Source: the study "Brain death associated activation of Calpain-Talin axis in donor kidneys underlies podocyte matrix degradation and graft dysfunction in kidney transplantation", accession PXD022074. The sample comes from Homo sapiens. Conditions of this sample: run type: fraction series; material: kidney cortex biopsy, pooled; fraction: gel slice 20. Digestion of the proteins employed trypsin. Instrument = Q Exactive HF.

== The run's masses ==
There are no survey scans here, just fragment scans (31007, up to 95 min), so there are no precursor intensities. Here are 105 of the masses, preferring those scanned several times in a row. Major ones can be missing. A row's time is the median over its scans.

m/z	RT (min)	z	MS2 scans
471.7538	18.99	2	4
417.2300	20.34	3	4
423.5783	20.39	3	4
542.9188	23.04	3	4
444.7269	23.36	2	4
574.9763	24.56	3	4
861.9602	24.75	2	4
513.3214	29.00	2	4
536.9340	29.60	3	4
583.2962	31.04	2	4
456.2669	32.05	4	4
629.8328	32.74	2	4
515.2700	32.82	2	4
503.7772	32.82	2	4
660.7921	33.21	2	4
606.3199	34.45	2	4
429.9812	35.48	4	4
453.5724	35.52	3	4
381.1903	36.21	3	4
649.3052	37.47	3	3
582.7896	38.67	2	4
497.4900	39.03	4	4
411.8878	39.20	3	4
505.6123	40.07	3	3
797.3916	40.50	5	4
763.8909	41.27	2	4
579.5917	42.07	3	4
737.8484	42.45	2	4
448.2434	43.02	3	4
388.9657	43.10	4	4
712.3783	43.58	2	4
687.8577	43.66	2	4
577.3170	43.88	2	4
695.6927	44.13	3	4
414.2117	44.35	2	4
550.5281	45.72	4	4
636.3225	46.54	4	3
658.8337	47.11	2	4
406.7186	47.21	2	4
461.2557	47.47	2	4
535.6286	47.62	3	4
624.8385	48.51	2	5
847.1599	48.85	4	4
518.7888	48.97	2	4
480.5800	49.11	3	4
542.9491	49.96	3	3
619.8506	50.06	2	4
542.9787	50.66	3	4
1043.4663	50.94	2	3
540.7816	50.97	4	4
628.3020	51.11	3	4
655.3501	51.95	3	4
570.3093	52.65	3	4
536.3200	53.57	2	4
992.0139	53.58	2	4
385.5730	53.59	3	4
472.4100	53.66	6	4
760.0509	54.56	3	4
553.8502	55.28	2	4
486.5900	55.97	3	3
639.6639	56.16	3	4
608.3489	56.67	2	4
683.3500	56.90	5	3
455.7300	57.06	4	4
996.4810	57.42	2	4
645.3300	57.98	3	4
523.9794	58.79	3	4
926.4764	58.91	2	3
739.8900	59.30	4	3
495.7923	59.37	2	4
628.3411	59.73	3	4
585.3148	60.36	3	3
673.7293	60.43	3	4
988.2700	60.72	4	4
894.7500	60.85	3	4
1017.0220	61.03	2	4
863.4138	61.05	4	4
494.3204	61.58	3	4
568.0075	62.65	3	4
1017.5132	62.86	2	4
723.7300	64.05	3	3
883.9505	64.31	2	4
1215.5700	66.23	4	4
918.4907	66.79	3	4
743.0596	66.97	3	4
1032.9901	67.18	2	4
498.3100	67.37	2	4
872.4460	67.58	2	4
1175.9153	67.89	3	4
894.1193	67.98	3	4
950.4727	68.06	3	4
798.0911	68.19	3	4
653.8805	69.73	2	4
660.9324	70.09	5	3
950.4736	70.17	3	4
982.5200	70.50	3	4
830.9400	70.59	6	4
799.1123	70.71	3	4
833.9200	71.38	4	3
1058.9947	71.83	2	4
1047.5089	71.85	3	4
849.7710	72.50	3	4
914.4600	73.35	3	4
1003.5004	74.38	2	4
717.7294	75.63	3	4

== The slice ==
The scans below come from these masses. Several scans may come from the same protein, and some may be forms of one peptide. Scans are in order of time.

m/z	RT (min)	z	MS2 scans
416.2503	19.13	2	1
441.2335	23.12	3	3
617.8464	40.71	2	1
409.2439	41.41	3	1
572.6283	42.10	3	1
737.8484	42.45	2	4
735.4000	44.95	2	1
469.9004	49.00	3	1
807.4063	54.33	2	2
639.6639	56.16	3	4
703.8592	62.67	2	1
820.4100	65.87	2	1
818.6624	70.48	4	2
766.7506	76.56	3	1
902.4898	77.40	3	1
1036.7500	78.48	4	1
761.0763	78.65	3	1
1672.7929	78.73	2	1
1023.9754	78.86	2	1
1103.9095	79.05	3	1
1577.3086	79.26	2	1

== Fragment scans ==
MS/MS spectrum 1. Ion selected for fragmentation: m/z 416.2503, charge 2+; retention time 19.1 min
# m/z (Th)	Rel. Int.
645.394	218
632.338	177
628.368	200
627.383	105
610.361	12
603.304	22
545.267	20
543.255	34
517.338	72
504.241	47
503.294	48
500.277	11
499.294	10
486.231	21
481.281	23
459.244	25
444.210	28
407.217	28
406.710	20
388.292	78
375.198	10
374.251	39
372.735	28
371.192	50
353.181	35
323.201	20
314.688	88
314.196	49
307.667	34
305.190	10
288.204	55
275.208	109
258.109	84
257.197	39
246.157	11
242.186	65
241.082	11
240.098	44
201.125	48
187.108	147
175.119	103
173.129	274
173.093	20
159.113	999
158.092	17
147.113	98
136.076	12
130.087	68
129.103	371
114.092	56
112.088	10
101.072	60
Top candidate: SVQEIKK
Est. probability: 0.99
Runners-up: n/a
Interpreted peaks:
ion	m/z
Imm-Q	101.072
y1-H2O	129.103
y1-NH3	130.087
y1	147.113
a2	159.113
b2	187.108
int. QE-H2O	240.098
int. IK	242.186
y2-H2O	257.197
int. QE	258.109
y2	275.208
y5-H2O++	314.196
y5-NH3++	314.688
y5++	323.201
int. QEI-H2O	353.181
int. QEI	371.192
y6++	372.735
y3	388.292
b4	444.210
y4	517.338
y5-H2O	627.383
y5-NH3	628.368
y5	645.394

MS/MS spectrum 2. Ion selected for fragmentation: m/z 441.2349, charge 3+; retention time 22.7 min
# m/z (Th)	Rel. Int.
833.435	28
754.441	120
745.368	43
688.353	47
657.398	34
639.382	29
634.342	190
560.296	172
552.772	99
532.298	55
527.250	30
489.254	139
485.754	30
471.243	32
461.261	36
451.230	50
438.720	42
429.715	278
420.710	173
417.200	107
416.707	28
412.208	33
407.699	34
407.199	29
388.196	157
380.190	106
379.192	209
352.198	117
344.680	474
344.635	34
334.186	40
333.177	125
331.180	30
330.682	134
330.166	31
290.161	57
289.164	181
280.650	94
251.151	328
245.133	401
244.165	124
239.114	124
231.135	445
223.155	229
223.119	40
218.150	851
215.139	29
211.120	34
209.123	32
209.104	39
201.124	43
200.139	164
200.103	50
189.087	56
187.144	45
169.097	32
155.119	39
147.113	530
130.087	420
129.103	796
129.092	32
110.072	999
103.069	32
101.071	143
Top candidate: HLTHAQSTLDAK
Est. probability: 0.99
Runners-up: n/a
Interpreted peaks:
ion	m/z
Imm-Q	101.071
Imm-H	110.072
y1-H2O	129.103
y1-NH3	130.087
y1	147.113
int. LT-CO	187.144
int. ST	189.087
int. AQ	200.103
y2-H2O	200.139
y2-NH3	201.124
int. HA	209.104
int. TH-CO	211.120
int. LT	215.139
y2	218.150
a2	223.155
int. TH	239.114
b4++	245.133
b2	251.151
b5++	280.650
int. TLD	330.166
y3	333.177
b3-H2O	334.186
b6++	344.680
b3	352.198
b7-H2O++	379.192
b7++	388.196
int. STLD	417.200
b8-H2O++	429.715
b8++	438.720
a4	461.261
b4-H2O	471.243
y9++	485.754
b4	489.254
a5	532.298
b10++	552.772
b5	560.296
y6	634.342
b6	688.353
y7-NH3	745.368
y8	833.435

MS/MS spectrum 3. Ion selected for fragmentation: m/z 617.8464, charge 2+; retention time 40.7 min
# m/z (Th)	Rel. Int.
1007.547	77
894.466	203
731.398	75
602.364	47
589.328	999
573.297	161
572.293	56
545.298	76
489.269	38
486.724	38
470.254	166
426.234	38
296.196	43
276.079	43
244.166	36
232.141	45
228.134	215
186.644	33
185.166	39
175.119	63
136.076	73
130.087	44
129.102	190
Top candidate: LNLYELKEGR
Est. probability: 0.99
Runners-up: n/a
Interpreted peaks:
ion	m/z
Imm-Y	136.076
y1	175.119
b2	228.134
y2	232.141
y4	489.269
y5	602.364
y6	731.398
y7	894.466
y8	1007.547

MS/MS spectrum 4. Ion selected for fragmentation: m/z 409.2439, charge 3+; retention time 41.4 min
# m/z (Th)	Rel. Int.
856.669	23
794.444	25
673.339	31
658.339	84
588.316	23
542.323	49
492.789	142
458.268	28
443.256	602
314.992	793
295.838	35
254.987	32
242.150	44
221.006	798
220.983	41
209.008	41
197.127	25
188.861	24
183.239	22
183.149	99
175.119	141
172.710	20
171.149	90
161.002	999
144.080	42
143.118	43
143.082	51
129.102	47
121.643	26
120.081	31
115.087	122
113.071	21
Top candidate: AAVVPLGTWRR
Est. probability: 0.90
Runners-up: n/a
Interpreted peaks:
ion	m/z
a2	115.087
b2	143.082
y1	175.119
b3	242.150
y7++	443.256
y8++	492.789
y9++	542.323
y5-NH3	658.339

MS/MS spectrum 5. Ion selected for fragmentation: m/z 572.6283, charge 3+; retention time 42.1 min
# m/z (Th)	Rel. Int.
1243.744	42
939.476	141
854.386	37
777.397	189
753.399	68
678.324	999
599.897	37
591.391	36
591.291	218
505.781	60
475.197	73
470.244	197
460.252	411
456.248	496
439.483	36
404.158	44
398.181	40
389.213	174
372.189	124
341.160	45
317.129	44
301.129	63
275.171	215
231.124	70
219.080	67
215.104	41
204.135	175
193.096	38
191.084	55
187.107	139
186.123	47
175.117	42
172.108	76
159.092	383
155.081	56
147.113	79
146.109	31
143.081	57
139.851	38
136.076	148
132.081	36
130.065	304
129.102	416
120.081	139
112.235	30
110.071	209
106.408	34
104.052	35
Top candidate: LKHYGPGWVSMANAGK
Est. probability: 0.99
Runners-up: n/a
Interpreted peaks:
ion	m/z
Imm-M	104.052
Imm-H	110.071
y1-H2O	129.102
Imm-Y	136.076
y1	147.113
int. GP	155.081
Imm-W	159.092
y2-H2O	186.123
y2-NH3	187.107
int. SM-CO	191.084
y2	204.135
int. SM	219.080
y3	275.171
int. HY	301.129
int. MAN	317.129
int. PGW	341.160
y4-NH3	372.189
y4	389.213
int. GPGW	398.181
int. SMAN	404.158
y5	460.252
b8++	470.244
y6	591.291
y7	678.324
b7	753.399
y8	777.397
b8	939.476

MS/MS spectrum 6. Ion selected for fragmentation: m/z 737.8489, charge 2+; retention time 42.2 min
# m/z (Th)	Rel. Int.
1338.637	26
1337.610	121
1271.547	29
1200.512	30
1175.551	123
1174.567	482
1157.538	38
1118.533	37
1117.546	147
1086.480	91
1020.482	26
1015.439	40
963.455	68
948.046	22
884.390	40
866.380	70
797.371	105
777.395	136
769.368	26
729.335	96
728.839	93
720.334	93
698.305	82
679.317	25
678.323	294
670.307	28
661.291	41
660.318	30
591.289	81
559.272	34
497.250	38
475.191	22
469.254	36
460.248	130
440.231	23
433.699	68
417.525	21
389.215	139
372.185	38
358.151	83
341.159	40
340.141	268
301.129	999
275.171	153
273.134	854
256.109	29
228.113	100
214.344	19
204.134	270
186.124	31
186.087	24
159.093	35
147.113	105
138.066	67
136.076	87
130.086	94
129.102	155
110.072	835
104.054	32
Against scan 5, the neutral mass is about 241.18 Da lighter. Shared peaks include that scan's y1, y2, y3, y4, y5, y6, y7 and y8. Shifted by that mass: scan 5's b8 to 698.305 (b6 here).
Top candidate: HYGPGWVSMANAGK
Est. probability: 0.99
Runners-up: n/a
Interpreted peaks:
ion	m/z
Imm-M	104.054
Imm-H	110.072
y1-H2O	129.102
y1-NH3	130.086
Imm-Y	136.076
y1	147.113
Imm-W	159.093
int. AN	186.087
y2-H2O	186.124
y2	204.134
a2	273.134
y3	275.171
b2	301.129
b3-H2O	340.141
int. PGW	341.159
b3	358.151
y4-NH3	372.185
y4	389.215
b8-H2O++	433.699
int. PGWV	440.231
y5	460.248
y11++	559.272
y6	591.289
y7-H2O	660.318
y7-NH3	661.291
a6	670.307
y7	678.323
b6	698.305
precursor-H2O++	728.839
precursor-NH3++	729.335
y8	777.395
b7	797.371
b8-H2O	866.380
b8	884.390
y9	963.455
b9	1015.439
y10	1020.482
b10	1086.480
y11	1117.546
y12-NH3	1157.538
y12	1174.567
b11	1200.512
b12	1271.547
y13	1337.610

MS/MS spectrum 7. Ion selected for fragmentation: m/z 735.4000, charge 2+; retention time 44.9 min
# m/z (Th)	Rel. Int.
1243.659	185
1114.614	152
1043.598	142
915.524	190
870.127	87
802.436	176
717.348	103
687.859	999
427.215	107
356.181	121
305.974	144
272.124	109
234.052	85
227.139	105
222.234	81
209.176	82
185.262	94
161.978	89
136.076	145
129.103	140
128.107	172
Top candidate: [+42.0106]-LAEAQIEELRQK
Est. probability: 0.35
Runners-up: anything else (0.65)
Interpreted peaks:
ion	m/z
a1	128.107
y1-H2O	129.103
b2	227.139
int. AEA	272.124
b3	356.181
b4	427.215
y6	802.436
y7	915.524
y8	1043.598
y9	1114.614
y10	1243.659

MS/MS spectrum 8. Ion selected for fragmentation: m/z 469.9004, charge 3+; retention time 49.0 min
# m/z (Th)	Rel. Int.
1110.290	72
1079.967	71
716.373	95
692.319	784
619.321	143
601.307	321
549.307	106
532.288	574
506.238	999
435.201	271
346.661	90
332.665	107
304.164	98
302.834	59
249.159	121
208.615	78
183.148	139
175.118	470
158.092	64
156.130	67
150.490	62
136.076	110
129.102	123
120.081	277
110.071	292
Top candidate: FRLDC[+57.0215]PLAMER
Est. probability: 0.99
Runners-up: n/a
Interpreted peaks:
ion	m/z
Imm-F	120.081
y1-NH3	158.092
y1	175.118
y2	304.164
b5++	346.661
y3	435.201
y4	506.238
b4	532.288
y5-H2O	601.307
y5	619.321
b5	692.319
y6	716.373

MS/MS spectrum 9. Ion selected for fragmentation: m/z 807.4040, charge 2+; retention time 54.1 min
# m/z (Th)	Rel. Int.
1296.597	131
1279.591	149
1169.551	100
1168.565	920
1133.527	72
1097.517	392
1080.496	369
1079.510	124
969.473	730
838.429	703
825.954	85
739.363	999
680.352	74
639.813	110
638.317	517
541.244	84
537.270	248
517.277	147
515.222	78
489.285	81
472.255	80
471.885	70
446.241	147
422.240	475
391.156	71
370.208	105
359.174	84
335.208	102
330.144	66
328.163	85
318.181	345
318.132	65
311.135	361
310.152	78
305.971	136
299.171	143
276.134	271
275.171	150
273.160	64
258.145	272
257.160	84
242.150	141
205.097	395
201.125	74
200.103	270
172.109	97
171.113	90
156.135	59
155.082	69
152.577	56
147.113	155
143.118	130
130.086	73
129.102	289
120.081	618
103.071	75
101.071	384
Top candidate: FGIQAQMVTTDFQK
Est. probability: 0.99
Runners-up: n/a
Interpreted peaks:
ion	m/z
Imm-Q	101.071
Imm-F	120.081
y1-H2O	129.102
y1-NH3	130.086
int. GI-CO	143.118
y1	147.113
int. GI	171.113
int. QA-CO	172.109
int. QA	200.103
int. VT	201.125
b2	205.097
int. IQ	242.150
y2-H2O	257.160
y2-NH3	258.145
y2	275.171
int. FQ	276.134
int. GIQ	299.171
int. TTD	318.132
b3	318.181
int. QAQ	328.163
int. QMV	359.174
int. GIQA	370.208
y3	422.240
b4	446.241
a5	489.285
b5	517.277
y4	537.270
y5	638.317
y11-H2O++	639.813
y6	739.363
y7	838.429
y8	969.473
y9-H2O	1079.510
y9-NH3	1080.496
y10	1168.565
y11-NH3	1279.591

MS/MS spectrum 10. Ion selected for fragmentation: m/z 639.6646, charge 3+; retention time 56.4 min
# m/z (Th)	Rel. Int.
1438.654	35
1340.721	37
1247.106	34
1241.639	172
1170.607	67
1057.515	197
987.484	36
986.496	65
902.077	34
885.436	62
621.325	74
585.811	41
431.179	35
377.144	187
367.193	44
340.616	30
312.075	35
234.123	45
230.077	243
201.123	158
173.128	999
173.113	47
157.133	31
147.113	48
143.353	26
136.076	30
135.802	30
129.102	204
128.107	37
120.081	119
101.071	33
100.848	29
Top candidate: TVDNFVALATGEKGFGYK
Est. probability: 0.99
Runners-up: n/a
Interpreted peaks:
ion	m/z
Imm-F	120.081
y1-H2O	129.102
Imm-Y	136.076
y1	147.113
a2	173.128
b2	201.123
int. DN	230.077
y3	367.193
int. DNF	377.144
y11++	585.811
y12++	621.325
y8	885.436
y9	986.496
y10	1057.515
y11	1170.607
y12	1241.639
y13	1340.721

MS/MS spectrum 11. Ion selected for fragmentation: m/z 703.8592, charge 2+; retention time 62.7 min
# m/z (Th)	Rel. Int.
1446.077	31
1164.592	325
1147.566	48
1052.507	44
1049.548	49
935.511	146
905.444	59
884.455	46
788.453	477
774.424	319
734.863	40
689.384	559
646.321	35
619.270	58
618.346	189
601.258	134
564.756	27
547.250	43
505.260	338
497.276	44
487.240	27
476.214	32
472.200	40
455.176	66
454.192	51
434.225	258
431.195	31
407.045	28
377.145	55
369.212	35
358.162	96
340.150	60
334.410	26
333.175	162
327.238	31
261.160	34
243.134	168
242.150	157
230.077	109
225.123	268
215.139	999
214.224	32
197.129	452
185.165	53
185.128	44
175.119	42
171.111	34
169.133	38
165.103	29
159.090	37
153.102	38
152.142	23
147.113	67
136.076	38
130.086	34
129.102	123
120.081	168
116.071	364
Top candidate: [+42.0106]-TVDNFVALATGEK
Est. probability: 0.40
Runners-up: anything else (0.60)
Interpreted peaks:
ion	m/z
a1	116.071
Imm-F	120.081
y1-H2O	129.102
y1-NH3	130.086
y1	147.113
int. VA	171.111
int. AL	185.128
a2	215.139
b2-H2O	225.123
int. DN	230.077
b2	243.134
y3	333.175
b3-H2O	340.150
b3	358.162
int. DNF	377.145
y4	434.225
b4-H2O	454.192
b4-NH3	455.176
b4	472.200
int. VDNF	476.214
y5	505.260
b5-H2O	601.258
y6	618.346
b5	619.270
y7	689.384
y8	788.453
b8-H2O	884.455
y9	935.511
y10	1049.548
y11-NH3	1147.566
y11	1164.592

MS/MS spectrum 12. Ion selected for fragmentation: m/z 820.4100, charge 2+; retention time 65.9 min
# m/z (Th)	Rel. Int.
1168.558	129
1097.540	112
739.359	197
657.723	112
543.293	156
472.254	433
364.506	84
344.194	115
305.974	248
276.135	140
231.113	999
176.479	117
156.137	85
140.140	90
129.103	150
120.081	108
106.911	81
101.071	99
Top candidate: [+26.0157]-FGIQAQMVTTDFQK
Est. probability: 0.40
Runners-up: anything else (0.60)
Interpreted peaks:
ion	m/z
Imm-Q	101.071
Imm-F	120.081
y1-H2O	129.103
b2	231.113
int. FQ	276.135
b3	344.194
b4	472.254
b5	543.293
y6	739.359
y9	1097.540
y10	1168.558

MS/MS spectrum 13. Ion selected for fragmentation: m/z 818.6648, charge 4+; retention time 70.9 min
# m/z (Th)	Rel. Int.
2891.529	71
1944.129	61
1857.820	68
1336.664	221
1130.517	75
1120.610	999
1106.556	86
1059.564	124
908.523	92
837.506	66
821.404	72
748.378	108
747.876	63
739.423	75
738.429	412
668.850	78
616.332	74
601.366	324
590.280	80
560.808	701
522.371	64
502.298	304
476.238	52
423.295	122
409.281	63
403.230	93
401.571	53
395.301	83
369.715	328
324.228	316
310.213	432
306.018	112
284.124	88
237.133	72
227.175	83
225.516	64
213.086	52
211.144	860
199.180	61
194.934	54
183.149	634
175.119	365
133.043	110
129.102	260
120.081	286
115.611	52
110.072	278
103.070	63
Top candidate: LPLVVEDFVKDSGAC[+57.0215]FSASEPDAVHVVLDR
Est. probability: 0.99
Runners-up: n/a
Interpreted peaks:
ion	m/z
Imm-H	110.072
Imm-F	120.081
Imm-C(cam)	133.043
y1	175.119
a2	183.149
b2	211.144
int. PD	213.086
int. VH	237.133
int. PDA	284.124
int. PLV	310.213
b3	324.228
y6++	369.715
a4	395.301
y3	403.230
int. PLVV	409.281
b4	423.295
y4	502.298
b5	522.371
y10++	560.808
y5	601.366
y11-H2O++	616.332
y12++	668.850
y6	738.429
y14++	747.876
y14++ isotope	748.378
y15++	821.404
y7	837.506
y8	908.523
y10	1120.610
y21++	1130.517
y12	1336.664

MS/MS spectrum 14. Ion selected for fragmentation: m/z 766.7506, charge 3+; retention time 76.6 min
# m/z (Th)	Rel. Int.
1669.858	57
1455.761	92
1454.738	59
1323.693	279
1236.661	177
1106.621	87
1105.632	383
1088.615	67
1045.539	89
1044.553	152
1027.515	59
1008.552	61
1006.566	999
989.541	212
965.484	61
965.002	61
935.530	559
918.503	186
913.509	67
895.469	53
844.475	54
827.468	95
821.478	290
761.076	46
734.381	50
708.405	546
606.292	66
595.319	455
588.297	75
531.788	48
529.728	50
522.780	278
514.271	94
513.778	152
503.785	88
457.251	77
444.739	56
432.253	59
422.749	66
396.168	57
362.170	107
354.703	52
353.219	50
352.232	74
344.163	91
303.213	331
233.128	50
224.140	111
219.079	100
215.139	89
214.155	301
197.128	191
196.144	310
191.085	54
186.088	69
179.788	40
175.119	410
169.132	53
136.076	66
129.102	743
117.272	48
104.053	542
Top candidate: QIKPYTLMSMVANLLYEKR
Est. probability: 0.99
Runners-up: n/a
Interpreted peaks:
ion	m/z
Imm-M	104.053
Imm-Y	136.076
y1	175.119
int. AN	186.088
int. MS-CO	191.085
int. TL-H2O	197.128
a2	214.155
int. TL	215.139
int. MS	219.079
b2-H2O	224.140
y2	303.213
int. PYT-H2O	344.163
b3-H2O	352.232
b3-NH3	353.219
y5++	354.703
int. PYT	362.170
b7++	422.749
y3	432.253
y8++	503.785
b9-H2O++	522.780
b9++	531.788
b10-H2O++	588.297
y4	595.319
int. PYTLM	606.292
y5	708.405
precursor-NH3+++	761.076
y6	821.478
b7-NH3	827.468
y7-NH3	918.503
y7	935.530
y16++	965.002
y8-NH3	989.541
y8	1006.566
b9-H2O	1044.553
b9-NH3	1045.539
y9-NH3	1088.615
y9	1105.632
y10	1236.661
y11	1323.693
y12	1454.738

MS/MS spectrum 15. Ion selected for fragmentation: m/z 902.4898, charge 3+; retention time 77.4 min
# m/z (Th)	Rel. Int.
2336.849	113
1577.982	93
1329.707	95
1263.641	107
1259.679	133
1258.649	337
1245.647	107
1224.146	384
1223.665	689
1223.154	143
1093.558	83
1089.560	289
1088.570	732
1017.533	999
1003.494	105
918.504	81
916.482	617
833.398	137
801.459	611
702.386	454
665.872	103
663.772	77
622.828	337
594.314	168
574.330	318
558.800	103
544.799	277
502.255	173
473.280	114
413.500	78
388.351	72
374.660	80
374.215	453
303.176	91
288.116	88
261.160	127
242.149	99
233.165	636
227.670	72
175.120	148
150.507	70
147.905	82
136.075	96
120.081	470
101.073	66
Top candidate: IFPMGDRLYIGLAGLATDVQTVAQR
Est. probability: 0.99
Runners-up: n/a
Interpreted peaks:
ion	m/z
Imm-F	120.081
Imm-Y	136.075
y1	175.120
a2	233.165
int. GLA	242.149
b2	261.160
y2	303.176
y3	374.215
y4	473.280
y10++	544.799
y5	574.330
y6	702.386
y7	801.459
y8	916.482
y9	1017.533
y10	1088.570
b9	1093.558
y23++	1223.154
b11-H2O	1245.647
b11	1263.641
y13	1329.707

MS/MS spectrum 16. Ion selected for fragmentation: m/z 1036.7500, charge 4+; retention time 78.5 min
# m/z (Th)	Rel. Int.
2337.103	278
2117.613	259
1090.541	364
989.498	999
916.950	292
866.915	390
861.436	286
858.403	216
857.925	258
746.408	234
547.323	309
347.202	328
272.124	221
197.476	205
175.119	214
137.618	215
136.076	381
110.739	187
Top candidate: HQEYLKLETTWMTAVGLSEMAAEAAYQTGADQASITAR with an M+1 precursor
Est. probability: 0.55
Runners-up: anything else (0.45)
Interpreted peaks:
ion	m/z
Imm-Y	136.076
y1	175.119
int. AAE	272.124
y3	347.202
y5	547.323
y7	746.408
b14-NH3++	858.403
y8	861.436
b14++	866.915
y10	989.498
y11	1090.541

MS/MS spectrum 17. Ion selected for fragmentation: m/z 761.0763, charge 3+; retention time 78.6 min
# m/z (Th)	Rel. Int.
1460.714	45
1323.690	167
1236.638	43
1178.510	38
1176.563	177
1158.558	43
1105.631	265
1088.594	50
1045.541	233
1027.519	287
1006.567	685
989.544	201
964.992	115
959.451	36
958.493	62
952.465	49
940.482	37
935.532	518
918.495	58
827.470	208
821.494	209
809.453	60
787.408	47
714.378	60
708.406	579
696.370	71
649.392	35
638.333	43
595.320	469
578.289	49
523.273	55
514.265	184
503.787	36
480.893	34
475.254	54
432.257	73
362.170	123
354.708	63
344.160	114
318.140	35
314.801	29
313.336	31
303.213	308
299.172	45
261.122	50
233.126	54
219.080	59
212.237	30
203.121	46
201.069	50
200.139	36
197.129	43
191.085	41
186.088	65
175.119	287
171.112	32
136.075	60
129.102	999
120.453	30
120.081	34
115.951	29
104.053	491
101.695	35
Relative to scan 14, the neutral mass is about 17.02 Da lighter. The peaks in common include that scan's y5++, y6, y7, y8, y8++, y9, y11 and y16++. Moved by the same mass, divided by the ion's charge: scan 14's b9++ to 523.273.
Top candidate: [-17.0265]-QIKPYTLMSMVANLLYEKR
Est. probability: 0.99
Runners-up: n/a
Interpreted peaks:
ion	m/z
Imm-M	104.053
Imm-Y	136.075
int. VA	171.112
y1	175.119
int. AN	186.088
int. MS-CO	191.085
a2	197.129
int. MS-H2O	201.069
int. MS	219.080
int. PY-CO	233.126
int. PY	261.122
int. ANL	299.172
y2	303.213
int. PYT-H2O	344.160
y5++	354.708
int. PYT	362.170
y3	432.257
int. PYTL	475.254
y8++	503.787
b9-H2O++	514.265
b9++	523.273
y4-NH3	578.289
y4	595.320
b11++	638.333
b6-H2O	696.370
y5	708.406
b6	714.378
b14++	787.408
b7-H2O	809.453
y6	821.494
b7	827.470
y7-NH3	918.495
y7	935.532
b8-H2O	940.482
b8	958.493
y16++	964.992
y8-NH3	989.544
y8	1006.567
b9-H2O	1027.519
b9	1045.541
y9-NH3	1088.594
y9	1105.631
b10-H2O	1158.558
b10	1176.563
y11	1323.690
b13	1460.714

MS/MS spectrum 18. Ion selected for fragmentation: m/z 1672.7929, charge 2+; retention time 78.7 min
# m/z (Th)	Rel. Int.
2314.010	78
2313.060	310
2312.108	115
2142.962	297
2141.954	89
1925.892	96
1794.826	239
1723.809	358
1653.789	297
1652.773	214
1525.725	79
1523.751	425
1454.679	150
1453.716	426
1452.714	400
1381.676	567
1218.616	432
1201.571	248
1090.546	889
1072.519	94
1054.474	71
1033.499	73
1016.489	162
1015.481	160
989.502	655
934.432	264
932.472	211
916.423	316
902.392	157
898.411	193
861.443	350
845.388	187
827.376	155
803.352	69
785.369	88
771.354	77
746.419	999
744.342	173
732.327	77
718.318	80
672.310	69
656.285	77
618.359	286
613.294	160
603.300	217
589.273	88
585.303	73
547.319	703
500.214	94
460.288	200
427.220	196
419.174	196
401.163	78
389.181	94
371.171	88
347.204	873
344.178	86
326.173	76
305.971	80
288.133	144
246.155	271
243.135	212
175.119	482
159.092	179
Top candidate: LETTWMTAVGLSEMAAEAAYQTGADQASITAR
Est. probability: 0.95
Runners-up: n/a
Interpreted peaks:
ion	m/z
Imm-W	159.092
y1	175.119
b2	243.135
y2	246.155
int. TW	288.133
b3-H2O	326.173
b3	344.178
y3	347.204
int. TTW-H2O	371.171
int. TTW	389.181
int. TWM-H2O	401.163
int. TWM	419.174
b4-H2O	427.220
y4	460.288
y5	547.319
b5-H2O	613.294
y6	618.359
b6-H2O	744.342
y7	746.419
b7-H2O	845.388
y8	861.443
b8-H2O	916.423
y9	932.472
b8	934.432
y10	989.502
b9-H2O	1015.481
b9-H2O isotope	1016.489
b9	1033.499
b10-H2O	1072.519
y11	1090.546
y12-NH3	1201.571
y12	1218.616
y13	1381.676
y14	1452.714
y14 isotope	1453.716
y15	1523.751
y16	1652.773
y16 isotope	1653.789
y17	1723.809
y19	1925.892
y21	2141.954
y23	2312.108

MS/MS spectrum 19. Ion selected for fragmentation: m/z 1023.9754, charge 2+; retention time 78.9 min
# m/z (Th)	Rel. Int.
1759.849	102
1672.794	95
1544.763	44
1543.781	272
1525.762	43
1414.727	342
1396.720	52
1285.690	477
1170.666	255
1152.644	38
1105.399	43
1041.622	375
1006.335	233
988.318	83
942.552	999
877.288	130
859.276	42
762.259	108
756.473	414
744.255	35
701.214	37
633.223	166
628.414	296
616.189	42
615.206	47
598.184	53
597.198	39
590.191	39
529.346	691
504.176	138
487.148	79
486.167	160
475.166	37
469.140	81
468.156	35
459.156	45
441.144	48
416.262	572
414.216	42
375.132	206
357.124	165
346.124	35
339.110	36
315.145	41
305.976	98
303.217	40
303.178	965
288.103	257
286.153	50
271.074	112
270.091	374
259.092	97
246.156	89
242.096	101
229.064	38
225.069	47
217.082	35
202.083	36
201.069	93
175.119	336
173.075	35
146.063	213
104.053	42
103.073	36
Top candidate: [+42.0106]-MNSEEEDEVWQVIIGAR
Est. probability: 0.40
Runners-up: anything else (0.60)
Interpreted peaks:
ion	m/z
Imm-M	104.053
a1	146.063
y1	175.119
int. NS	202.083
int. SE	217.082
y2	246.156
int. EE	259.092
b2-H2O	270.091
b2-NH3	271.074
y3-NH3	286.153
b2	288.103
y3	303.178
int. WQ	315.145
int. SEE	346.124
b3-H2O	357.124
b3	375.132
int. VWQ	414.216
y4	416.262
int. SEEE	475.166
b4-H2O	486.167
b4-NH3	487.148
b4	504.176
y5	529.346
b5-H2O	615.206
b5-NH3	616.189
y6	628.414
b5	633.223
b6-H2O	744.255
y7	756.473
b6	762.259
b7-H2O	859.276
b7	877.288
y8	942.552
b8-H2O	988.318
b8	1006.335
y9	1041.622
b9	1105.399
y10-H2O	1152.644
y10	1170.666
y11	1285.690
y12-H2O	1396.720
y12	1414.727
y13-H2O	1525.762
y13	1543.781
y15	1759.849

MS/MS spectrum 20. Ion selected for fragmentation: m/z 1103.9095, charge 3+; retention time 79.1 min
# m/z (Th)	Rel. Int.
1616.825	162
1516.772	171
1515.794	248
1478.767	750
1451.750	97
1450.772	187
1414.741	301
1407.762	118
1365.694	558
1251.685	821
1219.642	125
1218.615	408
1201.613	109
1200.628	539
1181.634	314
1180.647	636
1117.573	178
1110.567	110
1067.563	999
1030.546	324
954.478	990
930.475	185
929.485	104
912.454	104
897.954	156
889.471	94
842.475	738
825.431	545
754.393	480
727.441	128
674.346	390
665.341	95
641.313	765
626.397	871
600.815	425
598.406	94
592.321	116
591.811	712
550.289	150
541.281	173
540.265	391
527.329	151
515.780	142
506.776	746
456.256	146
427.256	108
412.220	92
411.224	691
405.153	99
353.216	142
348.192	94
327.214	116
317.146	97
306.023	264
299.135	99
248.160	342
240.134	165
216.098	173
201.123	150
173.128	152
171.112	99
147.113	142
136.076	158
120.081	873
Top candidate: RAVSLVTDSTSTFLSQTTYALIEAITEYTK
Est. probability: 0.99
Runners-up: n/a
Interpreted peaks:
ion	m/z
Imm-F	120.081
Imm-Y	136.076
y1	147.113
int. AV	171.112
int. SL-CO	173.128
int. SL	201.123
int. SQ	216.098
y2	248.160
int. SQT-H2O	299.135
int. SQT	317.146
b3	327.214
int. FLS	348.192
y3	411.224
int. ALIE	427.256
b9-H2O++	456.256
b10-H2O++	506.776
b10++	515.780
b5	527.329
y4	540.265
b11-H2O++	550.289
a6	598.406
b12-H2O++	600.815
b6	626.397
y5	641.313
b13-H2O++	674.346
b7	727.441
y6	754.393
y7	825.431
b8	842.475
b17++	897.954
y8	954.478
b10	1030.546
y9	1067.563
b11	1117.573
y10	1180.647
b12-H2O	1200.628
b12-NH3	1201.613
b12	1218.615
y11	1251.685
b13	1365.694
y12	1414.741
b14	1478.767
y13	1515.794
y14	1616.825

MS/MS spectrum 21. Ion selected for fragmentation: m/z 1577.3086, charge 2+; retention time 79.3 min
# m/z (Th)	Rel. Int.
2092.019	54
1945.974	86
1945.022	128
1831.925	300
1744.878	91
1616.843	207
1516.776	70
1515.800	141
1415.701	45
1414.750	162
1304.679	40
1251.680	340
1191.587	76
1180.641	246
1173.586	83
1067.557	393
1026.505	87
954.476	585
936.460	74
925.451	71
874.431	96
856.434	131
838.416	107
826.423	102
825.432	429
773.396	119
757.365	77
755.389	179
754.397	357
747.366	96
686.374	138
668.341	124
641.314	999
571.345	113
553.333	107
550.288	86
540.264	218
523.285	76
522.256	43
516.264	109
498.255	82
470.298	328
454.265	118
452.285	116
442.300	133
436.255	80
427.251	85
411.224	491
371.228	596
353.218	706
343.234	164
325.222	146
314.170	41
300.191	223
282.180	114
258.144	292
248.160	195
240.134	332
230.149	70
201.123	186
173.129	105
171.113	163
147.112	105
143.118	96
Relative to scan 20, the neutral mass is about 156.10 Da lighter. Recurring here: that scan's y7, y8, y9, y10, y11, y12, y13 and y14. Shifted by that mass: that scan's b3 to 171.113 (b2 here), b5 to 371.228 (b4 here), b6 to 470.298 (b5 here), b7 to 571.345 (b6 here), b8 to 686.374 (b7 here).
Top candidate: AVSLVTDSTSTFLSQTTYALIEAITEYTK
Est. probability: 0.99
Runners-up: n/a
Interpreted peaks:
ion	m/z
a2	143.118
y1	147.112
b2	171.113
int. SL-CO	173.129
int. SL	201.123
a3	230.149
b3-H2O	240.134
y2	248.160
b3	258.144
int. VSL-H2O	282.180
int. VSL	300.191
int. IEA	314.170
a4	343.234
b4-H2O	353.218
b4	371.228
y3	411.224
int. ALIE	427.251
a5	442.300
b5-H2O	452.285
b5	470.298
y4-H2O	522.256
y4	540.264
b6-H2O	553.333
b6	571.345
y5	641.314
b7	686.374
y6	754.397
b8-H2O	755.389
b8	773.396
y7	825.432
b9-H2O	856.434
y8-H2O	936.460
y8	954.476
y9	1067.557
y10	1180.641
b12-H2O	1191.587
y11	1251.680
b13-H2O	1304.679
y12	1414.750
y13	1515.800
y14	1616.843
y15	1744.878
y16	1831.925
y17	1945.022

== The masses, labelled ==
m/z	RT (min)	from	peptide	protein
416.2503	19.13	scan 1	SVQEIKK	ARL15
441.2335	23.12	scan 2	HLTHAQSTLDAK	EBP
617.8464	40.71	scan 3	LNLYELKEGR	PSMB3
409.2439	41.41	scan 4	AAVVPLGTWRR	EBP
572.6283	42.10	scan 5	LKHYGPGWVSMANAGK	PPIB
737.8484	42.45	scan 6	HYGPGWVSMANAGK	PPIB
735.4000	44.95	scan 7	[+42.0106]-LAEAQIEELRQK (only a guess)	DIABLO, if the peptide is right
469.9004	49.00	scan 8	FRLDC[+57.0215]PLAMER	VPS28
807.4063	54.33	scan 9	FGIQAQMVTTDFQK	PSMB3
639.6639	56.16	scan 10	TVDNFVALATGEKGFGYK	PPIB
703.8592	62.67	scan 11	[+42.0106]-TVDNFVALATGEK (only a guess)	PPIB, if the peptide is right
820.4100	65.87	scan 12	[+26.0157]-FGIQAQMVTTDFQK (only a guess)	PSMB3, if the peptide is right
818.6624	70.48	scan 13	LPLVVEDFVKDSGAC[+57.0215]FSASEPDAVHVVLDR	GATD1
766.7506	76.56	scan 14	QIKPYTLMSMVANLLYEKR	PSMB3
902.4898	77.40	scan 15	IFPMGDRLYIGLAGLATDVQTVAQR	PSMB3
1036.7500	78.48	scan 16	HQEYLKLETTWMTAVGLSEMAAEAAYQTGADQASITAR with an M+1 precursor (uncertain)	DIABLO, if the peptide is right
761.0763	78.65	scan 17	[-17.0265]-QIKPYTLMSMVANLLYEKR	PSMB3
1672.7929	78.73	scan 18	LETTWMTAVGLSEMAAEAAYQTGADQASITAR	DIABLO
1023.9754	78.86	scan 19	[+42.0106]-MNSEEEDEVWQVIIGAR (only a guess)	DIABLO, if the peptide is right
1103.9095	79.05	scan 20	RAVSLVTDSTSTFLSQTTYALIEAITEYTK	DIABLO
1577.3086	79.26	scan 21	AVSLVTDSTSTFLSQTTYALIEAITEYTK	DIABLO

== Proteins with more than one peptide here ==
- Scans 2 and 4: 2 peptides of 3-beta-hydroxysteroid-Delta(8),Delta(7)-isomerase (EBP, Q15125). These scans cover residues 53-63 and 210-221 of its 230 residues.
- Scans 3, 9, 14, 15 and 17: 4 peptides of Proteasome subunit beta type-3 (PSMB3, P49720). These scans cover residues 28-66 and 71-99 of its 205 residues. Scan 12 may belong here too.
- Scans 5, 6 and 10: 3 peptides of Peptidyl-prolyl cis-trans isomerase B (PPIB, P23284). These scans cover residues 72-89 and 130-145 of its 216 residues. Scan 11 may belong here too.
- Scans 18, 20 and 21: 3 peptides of Diablo IAP-binding mitochondrial protein (DIABLO, Q9NR28). These scans cover residues 76-105 and 153-184 of its 239 residues. Scans 7, 16 and 19 may belong here too.